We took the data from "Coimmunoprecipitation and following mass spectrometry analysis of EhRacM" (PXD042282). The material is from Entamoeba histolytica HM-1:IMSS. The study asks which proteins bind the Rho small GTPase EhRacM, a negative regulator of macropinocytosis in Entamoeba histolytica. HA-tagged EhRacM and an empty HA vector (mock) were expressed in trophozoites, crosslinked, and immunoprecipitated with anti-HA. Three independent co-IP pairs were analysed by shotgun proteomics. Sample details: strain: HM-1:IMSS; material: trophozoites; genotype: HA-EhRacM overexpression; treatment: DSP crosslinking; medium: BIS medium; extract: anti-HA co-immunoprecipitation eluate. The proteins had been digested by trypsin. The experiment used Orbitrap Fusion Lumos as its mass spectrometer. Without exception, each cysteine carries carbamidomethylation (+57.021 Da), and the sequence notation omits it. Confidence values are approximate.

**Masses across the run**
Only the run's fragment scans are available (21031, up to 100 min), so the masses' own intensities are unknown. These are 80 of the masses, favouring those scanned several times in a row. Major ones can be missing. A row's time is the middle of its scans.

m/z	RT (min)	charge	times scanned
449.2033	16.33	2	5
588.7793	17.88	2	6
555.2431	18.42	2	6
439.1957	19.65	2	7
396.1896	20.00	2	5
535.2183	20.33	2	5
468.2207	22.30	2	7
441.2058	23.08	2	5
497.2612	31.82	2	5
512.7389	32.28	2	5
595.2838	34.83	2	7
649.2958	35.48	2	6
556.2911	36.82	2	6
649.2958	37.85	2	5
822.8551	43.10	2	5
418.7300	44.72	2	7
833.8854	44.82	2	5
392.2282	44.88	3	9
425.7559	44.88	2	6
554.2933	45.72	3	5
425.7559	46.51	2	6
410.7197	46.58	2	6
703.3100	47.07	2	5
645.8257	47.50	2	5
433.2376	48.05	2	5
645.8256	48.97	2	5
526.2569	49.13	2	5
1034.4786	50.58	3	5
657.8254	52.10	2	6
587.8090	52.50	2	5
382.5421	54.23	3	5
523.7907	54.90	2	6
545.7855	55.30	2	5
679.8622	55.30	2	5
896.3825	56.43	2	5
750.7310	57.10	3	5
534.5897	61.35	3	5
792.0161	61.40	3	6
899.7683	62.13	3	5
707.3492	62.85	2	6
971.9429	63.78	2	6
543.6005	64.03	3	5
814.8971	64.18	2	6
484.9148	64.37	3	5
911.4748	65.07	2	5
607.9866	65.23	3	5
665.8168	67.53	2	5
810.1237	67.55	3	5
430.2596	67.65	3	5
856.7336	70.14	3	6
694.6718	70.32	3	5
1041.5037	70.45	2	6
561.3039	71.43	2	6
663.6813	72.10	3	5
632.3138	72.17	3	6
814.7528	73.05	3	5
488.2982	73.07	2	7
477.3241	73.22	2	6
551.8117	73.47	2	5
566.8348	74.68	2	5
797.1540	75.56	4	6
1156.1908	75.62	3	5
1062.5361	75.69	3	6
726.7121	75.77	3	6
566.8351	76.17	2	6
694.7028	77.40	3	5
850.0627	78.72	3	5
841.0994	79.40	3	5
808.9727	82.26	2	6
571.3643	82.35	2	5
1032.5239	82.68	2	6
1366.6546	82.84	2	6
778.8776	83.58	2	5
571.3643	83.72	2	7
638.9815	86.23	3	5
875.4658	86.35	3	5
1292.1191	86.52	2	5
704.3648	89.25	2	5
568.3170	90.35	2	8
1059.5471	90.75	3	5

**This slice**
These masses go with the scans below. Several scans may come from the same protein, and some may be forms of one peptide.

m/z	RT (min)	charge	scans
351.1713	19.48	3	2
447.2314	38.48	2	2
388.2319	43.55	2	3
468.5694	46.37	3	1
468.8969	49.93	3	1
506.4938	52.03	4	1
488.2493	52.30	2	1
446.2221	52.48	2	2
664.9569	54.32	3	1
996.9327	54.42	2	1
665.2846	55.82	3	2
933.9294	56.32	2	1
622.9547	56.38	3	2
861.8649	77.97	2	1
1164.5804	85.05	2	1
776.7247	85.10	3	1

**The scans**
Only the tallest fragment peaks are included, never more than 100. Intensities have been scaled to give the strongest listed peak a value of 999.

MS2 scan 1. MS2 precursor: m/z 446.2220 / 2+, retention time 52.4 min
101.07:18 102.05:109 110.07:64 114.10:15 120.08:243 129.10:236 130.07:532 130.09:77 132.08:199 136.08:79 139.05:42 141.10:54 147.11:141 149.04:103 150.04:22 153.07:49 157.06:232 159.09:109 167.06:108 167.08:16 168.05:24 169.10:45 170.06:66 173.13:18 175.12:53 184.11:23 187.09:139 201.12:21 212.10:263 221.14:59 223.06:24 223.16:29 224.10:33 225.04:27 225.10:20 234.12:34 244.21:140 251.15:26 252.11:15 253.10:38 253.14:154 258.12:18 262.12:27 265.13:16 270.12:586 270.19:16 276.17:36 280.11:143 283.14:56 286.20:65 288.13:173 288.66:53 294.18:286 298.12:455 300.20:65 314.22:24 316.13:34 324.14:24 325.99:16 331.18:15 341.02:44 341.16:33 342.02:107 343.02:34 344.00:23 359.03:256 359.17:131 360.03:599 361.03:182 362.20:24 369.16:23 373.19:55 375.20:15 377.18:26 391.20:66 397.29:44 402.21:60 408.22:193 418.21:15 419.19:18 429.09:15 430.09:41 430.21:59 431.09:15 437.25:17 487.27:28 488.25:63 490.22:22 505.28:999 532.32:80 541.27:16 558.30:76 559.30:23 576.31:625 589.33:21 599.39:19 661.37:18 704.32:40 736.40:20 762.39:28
Annotated peaks:
y_1 +K 147.11
y_2 +F 294.18
y_3 +N 408.22
y_4 +P 505.28
y_4++ 253.14
y_5 +A 576.31
y_5++ 288.66
y_6 +W 762.39
b_2 +EW 316.13
y_1-H2O 129.10
y_1-NH3 130.09
y_2-H2O 276.17
y_3-NH3 391.20
y_4-H2O 487.27
y_4-NH3 488.25
y_6-NH3++ 373.19
b_2-H2O 298.12
b_3-H2O 369.16
a_1 102.05
a_2 288.13
a_3 359.17
internal-AP-CO 141.10
internal-AP 169.10
internal-PN-CO 184.11
internal-PN 212.10
internal-NF-CO 234.12
internal-WA 258.12
internal-NF 262.12
internal-APN 283.14
internal-APNF 430.21
Imm-F 120.08
Imm-W 159.09
Candidate sequences:
* EWAPNFK [0.99]
From: 1,4-alpha-glucan branching enzyme (EHI_106090, C4M384)

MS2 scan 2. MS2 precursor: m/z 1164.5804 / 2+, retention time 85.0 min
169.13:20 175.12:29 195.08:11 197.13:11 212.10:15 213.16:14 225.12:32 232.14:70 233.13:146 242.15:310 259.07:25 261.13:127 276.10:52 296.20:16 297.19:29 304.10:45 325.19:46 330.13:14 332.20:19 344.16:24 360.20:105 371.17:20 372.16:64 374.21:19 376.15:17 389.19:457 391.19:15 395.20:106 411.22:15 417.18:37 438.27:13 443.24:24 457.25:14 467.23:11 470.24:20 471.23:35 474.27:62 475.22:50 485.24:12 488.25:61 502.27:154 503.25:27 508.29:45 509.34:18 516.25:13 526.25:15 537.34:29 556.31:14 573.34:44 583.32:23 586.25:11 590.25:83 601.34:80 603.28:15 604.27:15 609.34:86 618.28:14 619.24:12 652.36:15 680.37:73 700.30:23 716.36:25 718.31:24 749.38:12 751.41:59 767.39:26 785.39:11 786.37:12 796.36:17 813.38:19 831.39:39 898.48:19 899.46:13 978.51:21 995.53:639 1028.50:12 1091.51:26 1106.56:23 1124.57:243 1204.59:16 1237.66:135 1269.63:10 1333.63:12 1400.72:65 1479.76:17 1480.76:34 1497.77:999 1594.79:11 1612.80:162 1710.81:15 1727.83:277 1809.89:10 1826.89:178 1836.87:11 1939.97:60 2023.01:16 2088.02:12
Annotated peaks:
y_1 +R 175.12
y_2 +G 232.14
y_3 +Y 395.20
y_4 +I 508.29
y_5 +T 609.34
y_6 +A 680.37
y_7 +A 751.41
y_8 +F 898.48
y_9 +P 995.53
y_10 +E 1124.57
y_11 +L 1237.66
y_12 +Y 1400.72
y_13 +P 1497.77
y_13++ 749.38
y_14 +D 1612.80
y_15 +D 1727.83
y_16 +V 1826.89
y_17 +I 1939.97
b_2 +LQ 242.15
b_3 +M(ox) 389.19
b_4 +I 502.27
b_5 +V 601.34
b_6 +D 716.36
b_7 +D 831.39
b_9 +PY 1091.51
b_10 +L 1204.59
b_11 +E 1333.63
y_9-NH3 978.51
y_10-H2O 1106.56
y_13-H2O 1479.76
y_14-H2O 1594.79
y_15-NH3 1710.81
y_18-CH4SO 2023.01
b_2-NH3 225.12
b_3-CH4SO 325.19
b_3-H2O 371.17
b_3-NH3 372.16
b_4-CH4SO 438.27
b_4-NH3 485.24
b_5-CH4SO 537.34
b_5-H2O 583.32
b_6-CH4SO 652.36
b_7-CH4SO 767.39
b_7-H2O 813.38
b_11-CH4SO 1269.63
a_4 474.27
a_5 573.34
internal-IV 213.16
internal-M(ox)I-CO 233.13
internal-M(ox)I 261.13
internal-QM(ox) 276.10
internal-VDD 330.13
internal-M(ox)IV 360.20
internal-PYL 374.21
internal-DPY 376.15
internal-M(ox)IVD 475.22
internal-QM(ox)IV 488.25
internal-PYLE 503.25
Candidate sequences:
* LQM(ox)IVDDPYLEPFAATIYGR [0.99]
From: 1,4-alpha-glucan branching enzyme (EHI_106090, C4M384)

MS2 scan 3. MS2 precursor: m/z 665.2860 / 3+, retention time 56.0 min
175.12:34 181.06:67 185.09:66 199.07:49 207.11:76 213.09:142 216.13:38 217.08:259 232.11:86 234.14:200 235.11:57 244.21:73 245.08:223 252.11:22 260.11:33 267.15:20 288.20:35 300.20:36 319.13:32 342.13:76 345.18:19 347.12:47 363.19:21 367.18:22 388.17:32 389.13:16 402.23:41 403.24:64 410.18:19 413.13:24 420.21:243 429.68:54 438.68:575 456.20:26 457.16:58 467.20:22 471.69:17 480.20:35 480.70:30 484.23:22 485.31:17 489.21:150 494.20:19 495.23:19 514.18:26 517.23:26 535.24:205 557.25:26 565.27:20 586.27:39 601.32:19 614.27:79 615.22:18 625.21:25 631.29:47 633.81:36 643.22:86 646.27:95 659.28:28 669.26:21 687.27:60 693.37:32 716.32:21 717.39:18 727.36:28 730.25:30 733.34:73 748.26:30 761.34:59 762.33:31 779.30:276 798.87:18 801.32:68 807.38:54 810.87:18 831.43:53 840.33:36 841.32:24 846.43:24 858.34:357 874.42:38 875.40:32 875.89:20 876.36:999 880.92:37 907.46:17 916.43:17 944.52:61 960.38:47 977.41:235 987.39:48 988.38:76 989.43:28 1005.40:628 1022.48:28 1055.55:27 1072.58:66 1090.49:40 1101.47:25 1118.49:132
Annotated peaks:
y_2 +SK 234.14
y_3 +E 363.19
y_4 +G 420.21
y_5 +N(deam) 535.24
y_7 +DE 779.30
y_8 +P 876.36
y_8++ 438.68
y_9++ +I 495.23
b_2 +DE 245.08
b_6 687.27
b_7 +N 801.32
b_8 +G 858.34
b_8++ 429.68
b_9 +F 1005.40
b_10 +I 1118.49
y_2-H2O 216.13
y_3-H2O 345.18
y_5-H2O 517.23
y_6-H2O 646.27
b_6-H2O 669.26
b_8-H2O 840.33
b_8-NH3 841.32
b_9-H2O 987.39
b_9-NH3 988.38
b_9-H2O++ 494.20
b_10-NH3 1101.47
a_2 217.08
a_9 977.41
a_10 1090.49
precursor-H2O+++ 659.28
internal-PD-CO 185.09
internal-PD 213.09
internal-HN 252.11
internal-PDE 342.13
internal-N(deam)GES 389.13
internal-GTHN 410.18
internal-HNGF 456.20
internal-PDEN(deam) 457.16
internal-PDEN(deam)G 514.18
internal-PDEN(deam)GE 643.22
Candidate sequences:
* DEFGTHNGFIPDEN(deam)GESK [0.99]
From: 1,4-alpha-glucan branching enzyme (EHI_106090, C4M384)

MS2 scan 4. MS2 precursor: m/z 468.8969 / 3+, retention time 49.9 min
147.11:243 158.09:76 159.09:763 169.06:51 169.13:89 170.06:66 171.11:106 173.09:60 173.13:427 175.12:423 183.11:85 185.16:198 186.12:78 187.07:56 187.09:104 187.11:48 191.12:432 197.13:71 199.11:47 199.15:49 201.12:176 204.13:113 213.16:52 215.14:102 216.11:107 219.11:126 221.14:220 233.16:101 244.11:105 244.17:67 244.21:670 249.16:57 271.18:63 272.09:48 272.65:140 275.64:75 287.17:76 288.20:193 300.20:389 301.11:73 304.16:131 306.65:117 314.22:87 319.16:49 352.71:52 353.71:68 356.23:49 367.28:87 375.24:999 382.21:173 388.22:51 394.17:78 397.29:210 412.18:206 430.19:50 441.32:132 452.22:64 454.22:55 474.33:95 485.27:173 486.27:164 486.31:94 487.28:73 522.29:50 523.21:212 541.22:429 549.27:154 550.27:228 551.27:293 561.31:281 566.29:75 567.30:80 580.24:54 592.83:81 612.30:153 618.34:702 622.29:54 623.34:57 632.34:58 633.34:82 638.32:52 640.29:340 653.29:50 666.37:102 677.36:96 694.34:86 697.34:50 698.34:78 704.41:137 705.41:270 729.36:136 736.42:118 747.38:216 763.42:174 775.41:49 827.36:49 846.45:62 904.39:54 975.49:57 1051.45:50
Annotated peaks:
y_1 +R 175.12
y_2 +I 288.20
y_3 +S 375.24
y_4 +W 561.31
y_5 +G 618.34
y_6 +E 747.38
y_7 +V 846.45
y_8 +E 975.49
y_11++ +N(deam)GK 638.32
b_4 430.19
b_7++ +EVE 394.17
y_1-NH3 158.09
y_2-NH3 271.18
y_4-NH3++ 272.65
y_6-H2O 729.36
b_4-H2O 412.18
b_5-H2O 541.22
b_6-H2O 640.29
Imm-W 159.09
Candidate sequences:
* EN(deam)GKEVEGWSIR [0.85]
* something unlisted [0.15]
From: 1,4-alpha-glucan branching enzyme (EHI_106090, C4M384)

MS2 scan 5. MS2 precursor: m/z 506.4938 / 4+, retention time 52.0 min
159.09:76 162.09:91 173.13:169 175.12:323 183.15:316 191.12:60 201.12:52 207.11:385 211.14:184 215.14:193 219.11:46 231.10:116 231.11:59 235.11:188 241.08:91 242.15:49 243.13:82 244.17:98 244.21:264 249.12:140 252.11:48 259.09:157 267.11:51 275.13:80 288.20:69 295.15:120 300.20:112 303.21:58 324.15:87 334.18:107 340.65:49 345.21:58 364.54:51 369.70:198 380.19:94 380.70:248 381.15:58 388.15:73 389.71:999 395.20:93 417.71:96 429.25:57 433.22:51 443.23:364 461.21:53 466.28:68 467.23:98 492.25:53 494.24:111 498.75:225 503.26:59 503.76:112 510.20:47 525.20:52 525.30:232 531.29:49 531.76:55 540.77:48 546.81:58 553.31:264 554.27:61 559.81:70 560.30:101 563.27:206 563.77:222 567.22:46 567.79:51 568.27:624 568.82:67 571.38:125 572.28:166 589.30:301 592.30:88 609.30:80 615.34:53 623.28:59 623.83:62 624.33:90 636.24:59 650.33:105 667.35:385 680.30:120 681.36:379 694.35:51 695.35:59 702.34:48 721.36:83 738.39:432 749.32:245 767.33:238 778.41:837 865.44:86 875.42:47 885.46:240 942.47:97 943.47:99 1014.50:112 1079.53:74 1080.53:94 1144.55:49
Annotated peaks:
y_1 +R 175.12
y_2 +K 303.21
y_3 +Y 466.28
y_4 +S 553.31
y_5 +N 667.35
y_5++ 334.18
y_6 +A 738.39
y_6++ 369.70
y_7 +F 885.46
y_7++ 443.23
y_8 +E 1014.50
y_9++ +E 572.28
b_2 +IE 243.13
b_3 +H 380.19
b_5 +NE 623.28
b_6 +G 680.30
b_6++ 340.65
b_7 +S 767.33
y_5-NH3 650.33
y_6-NH3 721.36
y_8-H2O++ 498.75
y_9-H2O++ 563.27
b_7-H2O 749.32
a_2 215.14
internal-EHN 381.15
internal-EHNE 510.20
y_9-H2O++ M+1 563.77
Candidate sequences:
* IEHNEGSLEEFANSYKR [0.99]
From: 1,4-alpha-glucan branching enzyme (EHI_106090, C4M384)
Likely interfering peptide: FSPLTYER, 2+, precursor 506.76. Ions: b_2 235.11, y_3 467.23, y_4 568.27, y_5 681.36, y_6 778.41, y_7 865.44

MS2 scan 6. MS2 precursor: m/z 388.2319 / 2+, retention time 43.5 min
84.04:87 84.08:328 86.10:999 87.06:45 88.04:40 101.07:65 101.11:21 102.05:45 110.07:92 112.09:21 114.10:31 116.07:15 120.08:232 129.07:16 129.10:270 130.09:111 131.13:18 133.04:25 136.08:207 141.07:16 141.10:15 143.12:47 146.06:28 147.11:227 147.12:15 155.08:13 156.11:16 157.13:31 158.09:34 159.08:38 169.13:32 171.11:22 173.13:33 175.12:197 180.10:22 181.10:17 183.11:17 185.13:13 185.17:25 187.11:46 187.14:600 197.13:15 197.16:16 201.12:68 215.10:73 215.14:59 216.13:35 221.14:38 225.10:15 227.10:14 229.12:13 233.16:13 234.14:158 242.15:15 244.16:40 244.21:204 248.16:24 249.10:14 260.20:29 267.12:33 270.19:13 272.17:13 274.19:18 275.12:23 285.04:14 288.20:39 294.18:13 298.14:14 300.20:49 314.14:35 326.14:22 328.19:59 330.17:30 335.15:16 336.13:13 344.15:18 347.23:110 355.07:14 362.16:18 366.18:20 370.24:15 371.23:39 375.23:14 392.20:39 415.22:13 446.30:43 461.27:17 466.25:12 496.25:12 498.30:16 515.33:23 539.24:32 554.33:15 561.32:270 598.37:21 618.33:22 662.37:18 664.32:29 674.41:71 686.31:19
Annotated peaks:
y_1 +K 147.11
y_2 +S 234.14
y_3 +L 347.23
y_4 +V 446.30
y_5 +D 561.32
y_6 +L 674.41
b_2 +TL 215.14
b_3 +D 330.17
y_1-H2O 129.10
y_1-NH3 130.09
y_2-H2O 216.13
b_2-H2O 197.13
a_2 187.14
internal-LS-CO 173.13
internal-LS-H2O 183.11
internal-DV-CO 187.11
internal-LS 201.12
internal-DV 215.10
internal-LD 229.12
internal-LDV 328.19
internal-DVLS 415.22
Imm-K-NH3 84.08
Imm-L/I 86.10
Imm-D 88.04
Imm-K 101.11
Candidate sequences:
* TLDVLSK [0.99]
From: 1,4-alpha-glucan branching enzyme (EHI_106090, C4M384)

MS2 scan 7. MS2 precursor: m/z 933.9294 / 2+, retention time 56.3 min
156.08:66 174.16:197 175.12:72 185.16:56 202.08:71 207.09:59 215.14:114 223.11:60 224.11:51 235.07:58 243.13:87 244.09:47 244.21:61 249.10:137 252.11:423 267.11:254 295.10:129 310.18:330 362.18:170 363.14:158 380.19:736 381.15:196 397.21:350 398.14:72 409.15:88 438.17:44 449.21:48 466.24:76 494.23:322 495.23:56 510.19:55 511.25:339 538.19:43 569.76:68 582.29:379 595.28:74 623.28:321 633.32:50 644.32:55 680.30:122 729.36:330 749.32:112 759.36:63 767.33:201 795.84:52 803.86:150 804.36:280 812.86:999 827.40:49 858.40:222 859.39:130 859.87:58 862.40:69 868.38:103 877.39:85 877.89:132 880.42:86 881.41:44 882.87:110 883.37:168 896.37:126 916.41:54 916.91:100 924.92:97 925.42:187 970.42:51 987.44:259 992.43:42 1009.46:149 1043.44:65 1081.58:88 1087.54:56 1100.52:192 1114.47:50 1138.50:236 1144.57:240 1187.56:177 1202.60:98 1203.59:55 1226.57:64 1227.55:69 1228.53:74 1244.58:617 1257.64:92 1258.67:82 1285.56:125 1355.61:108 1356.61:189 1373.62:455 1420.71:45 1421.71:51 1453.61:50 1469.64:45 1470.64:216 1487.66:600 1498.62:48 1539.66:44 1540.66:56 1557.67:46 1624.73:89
Compared with scan 5, this peptide measures about 156.10 Da lighter. Recurring here: scan 5's b_2, b_3, b_5, b_6 and b_7. Moved by the same mass: that scan's y_3 to 310.18 (y_2 here), y_4 to 397.21 (y_3 here), y_5 to 511.25 (y_4 here), y_6 to 582.29 (y_5 here), y_7 to 729.36 (y_6 here).
Annotated peaks:
y_2 +YK 310.18
y_3 +S 397.21
y_4 +N 511.25
y_5 +A 582.29
y_6 +F 729.36
y_7 +E 858.40
y_8 +E 987.44
y_9 +L 1100.52
y_10 +S 1187.56
y_11 +G 1244.58
y_12 +E 1373.62
y_13 +N 1487.66
y_14 +H 1624.73
y_14++ 812.86
y_15++ +E 877.39
b_2 +IE 243.13
b_3 +H 380.19
b_4 +N 494.23
b_5 +E 623.28
b_6 +G 680.30
b_7 +S 767.33
b_8 +L 880.42
b_9 +E 1009.46
b_10 +E 1138.50
b_10++ 569.76
b_11 +F 1285.56
b_12 +A 1356.61
b_13 +N 1470.64
y_8-NH3 970.42
y_11-H2O 1226.57
y_11-NH3 1227.55
y_12-H2O 1355.61
y_13-H2O 1469.64
y_14-H2O++ 803.86
y_14-NH3++ 804.36
y_15-H2O++ 868.38
b_3-H2O 362.18
b_7-H2O 749.32
b_8-H2O 862.40
b_9-NH3 992.43
b_13-NH3 1453.61
b_14-H2O 1539.66
b_14-NH3 1540.66
a_2 215.14
a_4 466.24
a_5 595.28
precursor-H2O++ 924.92
precursor-NH3++ 925.42
internal-NS 202.08
internal-HN-CO 224.11
internal-NE 244.09
internal-EH-H2O 249.10
internal-HN 252.11
internal-EH 267.11
internal-EHN-H2O 363.14
internal-EHN 381.15
internal-HNEG 438.17
internal-EHNE 510.19
y_15++ M+1 877.89
Candidate sequences:
* IEHNEGSLEEFANSYK [0.99]
From: 1,4-alpha-glucan branching enzyme (EHI_106090, C4M384)

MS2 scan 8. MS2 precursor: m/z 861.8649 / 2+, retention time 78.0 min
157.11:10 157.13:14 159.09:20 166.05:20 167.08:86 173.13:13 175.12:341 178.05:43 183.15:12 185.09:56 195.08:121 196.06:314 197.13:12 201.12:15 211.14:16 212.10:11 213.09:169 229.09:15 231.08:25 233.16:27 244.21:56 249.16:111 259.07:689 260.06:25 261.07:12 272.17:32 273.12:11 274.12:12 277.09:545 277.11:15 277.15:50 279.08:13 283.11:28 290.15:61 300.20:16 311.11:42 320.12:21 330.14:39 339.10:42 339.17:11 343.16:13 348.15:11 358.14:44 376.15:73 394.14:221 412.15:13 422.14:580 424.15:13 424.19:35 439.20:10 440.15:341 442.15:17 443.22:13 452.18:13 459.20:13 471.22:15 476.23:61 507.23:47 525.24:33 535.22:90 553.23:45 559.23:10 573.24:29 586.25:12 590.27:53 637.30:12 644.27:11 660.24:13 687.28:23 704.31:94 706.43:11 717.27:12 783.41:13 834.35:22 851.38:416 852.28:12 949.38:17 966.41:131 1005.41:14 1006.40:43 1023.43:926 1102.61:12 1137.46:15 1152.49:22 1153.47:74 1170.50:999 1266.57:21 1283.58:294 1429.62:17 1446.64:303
Annotated peaks:
y_1 +R 175.12
y_2 +D 290.15
y_3 +W 476.23
y_4 +N 590.27
y_5 +N 704.31
y_6 +F 851.38
y_7 +D 966.41
y_8 +G 1023.43
y_9 +F 1170.50
y_10 +L 1283.58
y_11 +Y 1446.64
b_2 +EM(ox) 277.09
b_3 +Y 440.15
b_4 +L 553.23
y_1-H2O 157.11
y_2-NH3 273.12
y_3-NH3 459.20
y_4-NH3 573.24
y_5-NH3 687.28
y_6-NH3 834.35
y_7-NH3 949.38
y_8-H2O 1005.41
y_8-NH3 1006.40
y_9-H2O 1152.49
y_9-NH3 1153.47
y_11-NH3 1429.62
b_2-CH4SO 213.09
b_2-H2O 259.07
b_3-CH4SO 376.15
b_3-H2O 422.14
b_4-H2O 535.22
a_3 412.15
a_4 525.24
internal-NN 229.09
internal-YL-CO 249.16
internal-YL 277.15
internal-M(ox)Y-CO 283.11
internal-M(ox)Y 311.11
internal-FGD 320.12
internal-M(ox)YL 424.19
Imm-W 159.09
Candidate sequences:
* EM(ox)YLFGDFNNWDR [0.99]
From: 1,4-alpha-glucan branching enzyme (EHI_106090, C4M384)

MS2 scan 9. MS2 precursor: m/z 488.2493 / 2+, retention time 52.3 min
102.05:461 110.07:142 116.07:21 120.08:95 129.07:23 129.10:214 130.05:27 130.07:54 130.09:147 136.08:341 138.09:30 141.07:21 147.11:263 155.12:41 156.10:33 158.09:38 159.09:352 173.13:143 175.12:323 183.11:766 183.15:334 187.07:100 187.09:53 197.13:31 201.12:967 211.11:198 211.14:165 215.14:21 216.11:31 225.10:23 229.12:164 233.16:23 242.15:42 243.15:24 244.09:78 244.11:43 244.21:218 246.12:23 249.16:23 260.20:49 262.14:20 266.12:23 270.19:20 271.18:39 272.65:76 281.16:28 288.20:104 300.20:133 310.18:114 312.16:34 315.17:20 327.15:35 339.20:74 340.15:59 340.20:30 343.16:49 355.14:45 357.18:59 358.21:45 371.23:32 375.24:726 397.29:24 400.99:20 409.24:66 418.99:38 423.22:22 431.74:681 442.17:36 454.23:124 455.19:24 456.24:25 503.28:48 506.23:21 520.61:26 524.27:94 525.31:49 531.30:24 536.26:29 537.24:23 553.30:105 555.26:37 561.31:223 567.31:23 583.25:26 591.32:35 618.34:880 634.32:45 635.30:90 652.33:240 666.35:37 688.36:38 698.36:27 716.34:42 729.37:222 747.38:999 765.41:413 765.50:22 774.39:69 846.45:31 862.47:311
Relative to scan 4, this peptide measures about 429.18 Da lighter. Recurring here: scan 4's y_1, y_2, y_3, y_4, y_5, y_6 and y_7.
Annotated peaks:
y_1 +R 175.12
y_2 +I 288.20
y_3 +S 375.24
y_4 +W 561.31
y_4++ 281.16
y_5 +G 618.34
y_6 +E 747.38
y_7 +V 846.45
b_2 +EV 229.12
y_1-NH3 158.09
y_2-H2O 270.19
y_2-NH3 271.18
y_3-NH3 358.21
y_4-NH3++ 272.65
y_6-H2O 729.37
b_2-H2O 211.11
b_3-H2O 340.15
b_5-H2O 583.25
a_1 102.05
a_2 201.12
internal-EG 187.07
internal-GW-CO 216.11
internal-GW 244.11
Imm-W 159.09
Candidate sequences:
* EVEGWSIR [0.99]
From: 1,4-alpha-glucan branching enzyme (EHI_106090, C4M384)

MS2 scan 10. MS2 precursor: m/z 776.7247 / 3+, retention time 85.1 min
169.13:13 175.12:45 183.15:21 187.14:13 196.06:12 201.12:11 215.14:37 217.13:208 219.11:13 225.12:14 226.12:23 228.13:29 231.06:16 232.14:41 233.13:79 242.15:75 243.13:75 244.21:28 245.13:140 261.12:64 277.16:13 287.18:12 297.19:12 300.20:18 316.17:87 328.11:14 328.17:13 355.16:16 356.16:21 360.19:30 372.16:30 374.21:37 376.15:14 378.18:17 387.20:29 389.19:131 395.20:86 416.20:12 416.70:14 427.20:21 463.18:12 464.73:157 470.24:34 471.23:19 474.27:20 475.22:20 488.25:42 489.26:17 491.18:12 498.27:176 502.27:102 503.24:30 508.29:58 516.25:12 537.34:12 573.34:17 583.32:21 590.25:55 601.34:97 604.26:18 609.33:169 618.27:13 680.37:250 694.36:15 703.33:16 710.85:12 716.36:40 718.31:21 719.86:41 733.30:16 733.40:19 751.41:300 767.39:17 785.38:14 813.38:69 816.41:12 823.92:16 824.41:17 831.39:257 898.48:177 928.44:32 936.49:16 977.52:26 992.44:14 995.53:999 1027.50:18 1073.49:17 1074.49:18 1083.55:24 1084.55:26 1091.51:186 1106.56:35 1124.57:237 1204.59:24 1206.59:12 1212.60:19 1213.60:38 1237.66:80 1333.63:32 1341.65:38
The same neutral mass as scan 2, in a different charge state and at about the same time. Recurring here: scan 2's y_4, y_5, y_6, y_7, y_8, y_9, y_10 and y_11.
Annotated peaks:
y_1 +R 175.12
y_2 +G 232.14
y_3 +Y 395.20
y_4 +I 508.29
y_5 +T 609.33
y_6 +A 680.37
y_7 +A 751.41
y_8 +F 898.48
y_9 +P 995.53
y_9++ 498.27
y_10 +E 1124.57
y_11 +L 1237.66
b_2 +LQ 242.15
b_3 +M(ox) 389.19
b_4 +I 502.27
b_5 +V 601.34
b_6 +D 716.36
b_7 +D 831.39
b_8 +P 928.44
b_9 +Y 1091.51
b_10 +L 1204.59
b_11 +E 1333.63
y_3-NH3 378.18
y_7-H2O 733.40
y_9-H2O 977.52
y_9-H2O++ 489.26
y_10-H2O 1106.56
b_2-NH3 225.12
b_3-NH3 372.16
b_5-CH4SO 537.34
b_5-H2O 583.32
b_7-CH4SO 767.39
b_7-H2O 813.38
b_9-CH4SO 1027.50
b_9-H2O 1073.49
b_9-NH3 1074.49
a_4 474.27
a_5 573.34
internal-TI-CO 187.14
internal-TI 215.14
internal-PF-CO 217.13
internal-FA 219.11
internal-DD 231.06
internal-M(ox)I-CO 233.13
internal-LE 243.13
internal-PF 245.13
internal-M(ox)I 261.12
internal-YL 277.16
internal-PFA 316.17
internal-DDP 328.11
internal-M(ox)IV 360.19
internal-PYL 374.21
internal-DPY 376.15
internal-PFAA 387.20
internal-M(ox)IVD 475.22
internal-QM(ox)IV 488.25
internal-DDPY 491.18
Candidate sequences:
* LQM(ox)IVDDPYLEPFAATIYGR [0.99]
From: 1,4-alpha-glucan branching enzyme (EHI_106090, C4M384)

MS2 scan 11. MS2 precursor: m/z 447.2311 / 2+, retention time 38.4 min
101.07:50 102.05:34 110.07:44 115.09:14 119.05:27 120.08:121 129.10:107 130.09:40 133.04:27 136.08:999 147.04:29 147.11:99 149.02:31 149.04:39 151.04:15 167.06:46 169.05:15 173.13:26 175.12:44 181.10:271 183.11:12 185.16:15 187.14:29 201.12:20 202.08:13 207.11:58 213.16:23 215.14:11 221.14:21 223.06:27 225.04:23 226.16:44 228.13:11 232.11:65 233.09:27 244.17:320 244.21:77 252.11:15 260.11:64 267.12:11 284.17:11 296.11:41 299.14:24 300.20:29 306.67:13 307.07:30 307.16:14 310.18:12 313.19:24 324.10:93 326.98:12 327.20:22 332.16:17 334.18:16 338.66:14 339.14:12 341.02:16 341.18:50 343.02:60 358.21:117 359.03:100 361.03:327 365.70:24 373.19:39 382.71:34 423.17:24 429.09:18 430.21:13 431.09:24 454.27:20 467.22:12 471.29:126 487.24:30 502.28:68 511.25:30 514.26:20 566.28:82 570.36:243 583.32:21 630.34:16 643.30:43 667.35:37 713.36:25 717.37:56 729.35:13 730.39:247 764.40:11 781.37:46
Annotated peaks:
y_1 +K 147.11
y_2 +P 244.17
y_3 +N 358.21
y_4 +L 471.29
y_5 +V 570.36
y_6 +C 730.39
y_6++ 365.70
b_2 +YC 324.10
b_3 +V 423.17
y_1-H2O 129.10
y_1-NH3 130.09
y_2-H2O 226.16
y_3-NH3 341.18
y_4-NH3 454.27
y_6-NH3 713.36
a_2 296.11
internal-VL-CO 185.16
internal-VL 213.16
internal-LN 228.13
internal-CV-CO 232.11
internal-CV 260.11
internal-VLN 327.20
internal-CVL 373.19
internal-CVLN 487.24
Imm-C(cam) 133.04
Imm-Y 136.08
Candidate sequences:
* YCVLNPK [0.99]
From: 1,4-alpha-glucan branching enzyme (EHI_106090, C4M384)

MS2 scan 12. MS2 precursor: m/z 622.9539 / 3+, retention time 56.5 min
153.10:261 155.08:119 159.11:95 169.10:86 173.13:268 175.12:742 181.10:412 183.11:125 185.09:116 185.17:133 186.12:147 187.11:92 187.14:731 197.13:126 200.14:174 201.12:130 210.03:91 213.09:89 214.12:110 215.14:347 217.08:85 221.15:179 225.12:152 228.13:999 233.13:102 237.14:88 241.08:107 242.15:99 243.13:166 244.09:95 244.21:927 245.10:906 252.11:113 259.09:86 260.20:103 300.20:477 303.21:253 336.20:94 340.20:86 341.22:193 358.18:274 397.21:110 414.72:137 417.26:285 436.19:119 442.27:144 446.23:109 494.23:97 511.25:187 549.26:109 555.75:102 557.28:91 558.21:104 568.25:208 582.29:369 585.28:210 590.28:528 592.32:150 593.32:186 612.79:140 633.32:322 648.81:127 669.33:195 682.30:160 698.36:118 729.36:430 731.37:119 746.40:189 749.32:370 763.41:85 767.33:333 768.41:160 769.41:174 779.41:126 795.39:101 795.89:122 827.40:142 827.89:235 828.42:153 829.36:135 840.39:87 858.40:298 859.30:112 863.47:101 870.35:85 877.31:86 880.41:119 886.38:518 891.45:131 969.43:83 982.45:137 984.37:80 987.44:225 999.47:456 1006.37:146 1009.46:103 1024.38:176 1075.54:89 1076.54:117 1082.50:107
The same neutral mass as scan 7, in a different charge state and at about the same time. The peaks in common include scan 7's b_8, b_9, y_3, y_4, y_5, y_6, y_7 and y_8.
Annotated peaks:
y_3 +SYK 397.21
y_4 +N 511.25
y_5 +A 582.29
y_6 +F 729.36
y_7 +E 858.40
y_8 +E 987.44
b_2 +IE 243.13
b_4 +HN 494.23
b_7 +EGS 767.33
b_8 +L 880.41
b_9 +E 1009.46
y_7-H2O 840.39
y_8-H2O 969.43
y_10-H2O++ 585.28
b_2-H2O 225.12
b_7-H2O 749.32
a_2 215.14
Candidate sequences:
* IEHNEGSLEEFANSYK [0.99]
From: 1,4-alpha-glucan branching enzyme (EHI_106090, C4M384)

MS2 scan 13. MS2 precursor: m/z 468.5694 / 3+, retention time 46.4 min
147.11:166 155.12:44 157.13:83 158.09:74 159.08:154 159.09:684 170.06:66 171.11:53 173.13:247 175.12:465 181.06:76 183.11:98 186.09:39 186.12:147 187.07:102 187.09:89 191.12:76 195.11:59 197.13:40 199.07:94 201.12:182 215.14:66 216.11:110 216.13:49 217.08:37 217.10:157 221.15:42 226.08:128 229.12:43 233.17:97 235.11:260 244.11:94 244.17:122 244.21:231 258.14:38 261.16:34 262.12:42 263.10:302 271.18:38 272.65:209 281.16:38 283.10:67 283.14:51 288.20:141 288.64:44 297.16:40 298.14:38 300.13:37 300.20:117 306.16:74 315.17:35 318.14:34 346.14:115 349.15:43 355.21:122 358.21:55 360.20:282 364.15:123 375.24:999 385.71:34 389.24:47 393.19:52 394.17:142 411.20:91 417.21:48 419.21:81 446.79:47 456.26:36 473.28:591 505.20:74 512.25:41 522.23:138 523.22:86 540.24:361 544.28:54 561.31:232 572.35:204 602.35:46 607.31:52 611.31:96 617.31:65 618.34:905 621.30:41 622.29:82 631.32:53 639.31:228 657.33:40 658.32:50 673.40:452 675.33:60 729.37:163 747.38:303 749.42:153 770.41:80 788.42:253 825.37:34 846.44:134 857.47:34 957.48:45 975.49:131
Against scan 4, the neutral mass is about 0.98 Da lighter. Shared peaks include scan 4's y_1, y_2, y_3, y_4, y_5, y_6, y_7 and y_8.
Annotated peaks:
y_1 +R 175.12
y_2 +I 288.20
y_3 +S 375.24
y_4 +W 561.31
y_4++ 281.16
y_5 +G 618.34
y_6 +E 747.38
y_7 +V 846.44
y_8 +E 975.49
b_6 657.33
y_1-NH3 158.09
y_2-NH3 271.18
y_3-NH3 358.21
y_4-NH3 544.28
y_4-NH3++ 272.65
y_6-H2O 729.37
y_8-H2O 957.48
b_2-H2O 226.08
b_3-H2O 283.10
b_4-H2O 411.20
b_5-H2O 540.24
b_6-H2O 639.31
b_8-H2O 825.37
internal-EG-CO 159.08
internal-SI-CO 173.13
internal-SI-H2O 183.11
internal-GK 186.12
internal-EG 187.07
internal-SI 201.12
internal-GW-CO 216.11
internal-EV 229.12
internal-GW 244.11
internal-KE 258.14
internal-GKE-H2O 297.16
internal-GKE 315.17
Imm-W 159.09
Candidate sequences:
* ENGKEVEGWSIR [0.99]
From: 1,4-alpha-glucan branching enzyme (EHI_106090, C4M384)

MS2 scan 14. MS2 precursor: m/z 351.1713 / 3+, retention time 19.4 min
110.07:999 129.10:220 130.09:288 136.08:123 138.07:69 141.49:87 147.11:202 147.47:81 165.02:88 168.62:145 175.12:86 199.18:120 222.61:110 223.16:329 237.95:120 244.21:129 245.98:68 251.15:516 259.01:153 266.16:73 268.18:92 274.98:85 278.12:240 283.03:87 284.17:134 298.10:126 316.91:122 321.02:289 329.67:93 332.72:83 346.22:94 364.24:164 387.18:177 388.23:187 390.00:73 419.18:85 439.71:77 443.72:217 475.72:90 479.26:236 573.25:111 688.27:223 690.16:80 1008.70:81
Annotated peaks:
y_1 +K 147.11
y_2 +H 284.17
y_3++ +C 222.61
y_4 +E 573.25
y_5 +D 688.27
b_2 +HL 251.15
b_3 +I 364.24
b_4 +D 479.26
y_1-H2O 129.10
y_1-NH3 130.09
y_2-H2O 266.16
y_4-H2O++ 278.12
b_3-H2O 346.22
a_2 223.16
internal-CH 298.10
Imm-H 110.07
Candidate sequences:
* HLIDECHK [0.99]
From: a variant or close relative of 1,4-alpha-glucan branching enzyme (EHI_106090, C4M384)

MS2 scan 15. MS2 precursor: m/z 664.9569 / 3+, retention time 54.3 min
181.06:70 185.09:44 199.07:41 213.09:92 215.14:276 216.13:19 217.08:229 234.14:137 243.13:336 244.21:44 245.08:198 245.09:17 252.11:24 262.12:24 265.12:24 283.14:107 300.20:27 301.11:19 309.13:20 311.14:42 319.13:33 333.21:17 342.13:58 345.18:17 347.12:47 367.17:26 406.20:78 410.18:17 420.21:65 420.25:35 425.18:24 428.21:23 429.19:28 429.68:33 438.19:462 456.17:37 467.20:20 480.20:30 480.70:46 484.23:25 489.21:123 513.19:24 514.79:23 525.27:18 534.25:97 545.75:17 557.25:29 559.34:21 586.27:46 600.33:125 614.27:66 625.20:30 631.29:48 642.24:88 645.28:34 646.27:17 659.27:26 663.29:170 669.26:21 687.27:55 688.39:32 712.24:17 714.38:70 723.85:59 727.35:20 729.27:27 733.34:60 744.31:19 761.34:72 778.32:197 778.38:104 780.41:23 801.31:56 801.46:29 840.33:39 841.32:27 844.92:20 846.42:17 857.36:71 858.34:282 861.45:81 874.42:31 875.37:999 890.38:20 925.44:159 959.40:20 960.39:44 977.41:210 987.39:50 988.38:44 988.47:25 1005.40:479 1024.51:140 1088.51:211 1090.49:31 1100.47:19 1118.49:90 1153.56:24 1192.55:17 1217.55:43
Against scan 3, the neutral mass is about 0.99 Da lighter. Recurring here: scan 3's b_6, b_7, b_8, b_8++, b_9, b_10, y_2 and y_4. Shifted by that mass, divided by the ion's charge: scan 3's y_5 to 534.25, y_7 to 778.32, y_8 to 875.37, y_8++ to 438.19.
Annotated peaks:
y_2 +SK 234.14
y_4 +GE 420.21
y_5 +N 534.25
y_6 +E 663.29
y_7 +D 778.32
y_8 +P 875.37
y_8++ 438.19
y_11 +GFI 1192.55
b_2 +DE 245.08
b_6 687.27
b_7 +N 801.31
b_8 +G 858.34
b_8++ 429.68
b_9 +F 1005.40
b_10 +I 1118.49
y_2-H2O 216.13
y_3-H2O 345.18
y_6-H2O 645.28
y_6-NH3 646.27
y_8-H2O 857.36
y_8-H2O++ 429.19
b_6-H2O 669.26
b_8-H2O 840.33
b_9-H2O 987.39
b_9-NH3 988.38
b_10-H2O 1100.47
a_2 217.08
a_9 977.41
a_10 1090.49
precursor-NH3+++ 659.27
internal-PD-CO 185.09
internal-PD 213.09
internal-HN 252.11
internal-ENG 301.11
internal-HNG 309.13
internal-PDE 342.13
internal-GTHN 410.18
internal-PDENG 513.19
internal-PDENGE 642.24
Candidate sequences:
* DEFGTHNGFIPDENGESK [0.99]
From: 1,4-alpha-glucan branching enzyme (EHI_106090, C4M384)
Likely interfering peptide: LEYFNPM(ox)SSVK, 2+, precursor 665.82. Ions: b_2 243.13, y_3 333.21, b_3 406.20, y_4 420.25, y_8 925.44, y_9 1088.51, y_10 1217.55

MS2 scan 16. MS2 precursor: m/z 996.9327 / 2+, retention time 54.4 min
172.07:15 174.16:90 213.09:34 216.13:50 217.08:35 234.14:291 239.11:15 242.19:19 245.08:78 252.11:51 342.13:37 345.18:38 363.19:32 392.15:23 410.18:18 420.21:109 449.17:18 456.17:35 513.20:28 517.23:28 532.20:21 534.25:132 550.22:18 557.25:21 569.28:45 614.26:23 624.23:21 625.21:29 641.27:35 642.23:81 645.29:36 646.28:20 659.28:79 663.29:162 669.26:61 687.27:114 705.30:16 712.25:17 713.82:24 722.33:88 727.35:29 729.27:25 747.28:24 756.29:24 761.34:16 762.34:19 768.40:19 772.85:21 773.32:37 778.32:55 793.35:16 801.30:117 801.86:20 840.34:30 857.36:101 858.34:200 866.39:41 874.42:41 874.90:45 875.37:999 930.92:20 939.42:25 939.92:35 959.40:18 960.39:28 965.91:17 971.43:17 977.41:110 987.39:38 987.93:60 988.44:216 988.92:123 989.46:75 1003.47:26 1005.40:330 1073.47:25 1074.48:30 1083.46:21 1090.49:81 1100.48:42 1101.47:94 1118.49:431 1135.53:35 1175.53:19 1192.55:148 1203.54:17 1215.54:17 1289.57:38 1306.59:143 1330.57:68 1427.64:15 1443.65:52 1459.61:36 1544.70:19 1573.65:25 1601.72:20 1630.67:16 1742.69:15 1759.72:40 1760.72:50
The same neutral mass as scan 15, in a different charge state and at about the same time. Shared peaks include scan 15's b_10, y_2, y_4, y_5, y_6, y_7, y_8 and y_11.
Annotated peaks:
y_2 +SK 234.14
y_3 +E 363.19
y_4 +G 420.21
y_5 +N 534.25
y_6 +E 663.29
y_7 +D 778.32
y_8 +P 875.37
y_10 +FI 1135.53
y_11 +G 1192.55
y_12 +N 1306.59
y_13 +H 1443.65
y_13++ 722.33
y_14 +T 1544.70
y_14++ 772.85
y_15 +G 1601.72
y_16++ +F 874.90
y_17++ +E 939.42
b_2 +DE 245.08
b_3 +F 392.15
b_4 +G 449.17
b_5 +T 550.22
b_6 +H 687.27
b_8 +NG 858.34
b_9 +F 1005.40
b_10 +I 1118.49
b_11 +P 1215.54
b_12 +D 1330.57
b_13 +E 1459.61
b_14 +N 1573.65
b_15 +G 1630.67
b_16 +E 1759.72
y_2-H2O 216.13
y_3-H2O 345.18
y_5-NH3 517.23
y_6-H2O 645.29
y_8-H2O 857.36
y_9-NH3 971.43
y_11-NH3 1175.53
y_12-NH3 1289.57
y_13-NH3++ 713.82
y_16-NH3++ 866.39
b_5-H2O 532.20
b_6-H2O 669.26
b_9-H2O 987.39
b_10-H2O 1100.48
b_10-NH3 1101.47
b_16-NH3 1742.69
a_2 217.08
a_6 659.28
a_9 977.41
a_10 1090.49
precursor-H2O++ 987.93
internal-NG 172.07
internal-PD 213.09
internal-TH 239.11
internal-HN 252.11
internal-PDE 342.13
internal-GTHN 410.18
internal-PDENG 513.20
internal-PDENGE 642.23
y_17++ M+1 939.92
b_16 M+1 1760.72
Candidate sequences:
* DEFGTHNGFIPDENGESK [0.99]
From: 1,4-alpha-glucan branching enzyme (EHI_106090, C4M384)

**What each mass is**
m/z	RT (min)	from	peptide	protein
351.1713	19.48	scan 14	HLIDECHK	a variant or close relative of 1,4-alpha-glucan branching enzyme (C4M384)
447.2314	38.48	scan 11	YCVLNPK	1,4-alpha-glucan branching enzyme (C4M384)
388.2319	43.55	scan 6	TLDVLSK	1,4-alpha-glucan branching enzyme (C4M384)
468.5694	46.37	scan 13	ENGKEVEGWSIR	1,4-alpha-glucan branching enzyme (C4M384)
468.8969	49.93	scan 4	EN(deam)GKEVEGWSIR	1,4-alpha-glucan branching enzyme (C4M384)
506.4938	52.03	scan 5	IEHNEGSLEEFANSYKR	1,4-alpha-glucan branching enzyme (C4M384)
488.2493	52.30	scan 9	EVEGWSIR	1,4-alpha-glucan branching enzyme (C4M384)
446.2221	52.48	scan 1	EWAPNFK	1,4-alpha-glucan branching enzyme (C4M384)
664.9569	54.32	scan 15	DEFGTHNGFIPDENGESK	1,4-alpha-glucan branching enzyme (C4M384)
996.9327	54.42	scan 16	DEFGTHNGFIPDENGESK	1,4-alpha-glucan branching enzyme (C4M384)
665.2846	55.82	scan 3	DEFGTHNGFIPDEN(deam)GESK	1,4-alpha-glucan branching enzyme (C4M384)
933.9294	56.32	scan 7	IEHNEGSLEEFANSYK	1,4-alpha-glucan branching enzyme (C4M384)
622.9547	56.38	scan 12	IEHNEGSLEEFANSYK	1,4-alpha-glucan branching enzyme (C4M384)
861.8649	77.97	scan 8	EM(ox)YLFGDFNNWDR	1,4-alpha-glucan branching enzyme (C4M384)
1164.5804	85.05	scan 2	LQM(ox)IVDDPYLEPFAATIYGR	1,4-alpha-glucan branching enzyme (C4M384)
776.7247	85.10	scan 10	LQM(ox)IVDDPYLEPFAATIYGR	1,4-alpha-glucan branching enzyme (C4M384)

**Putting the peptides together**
- Scans 1, 2, 3, 4, 5, 6, 7, 8, 9, 10, 11, 12, 13, 14, 15 and 16: 11 peptides of 1,4-alpha-glucan branching enzyme (EHI_106090, C4M384) or of its close relatives.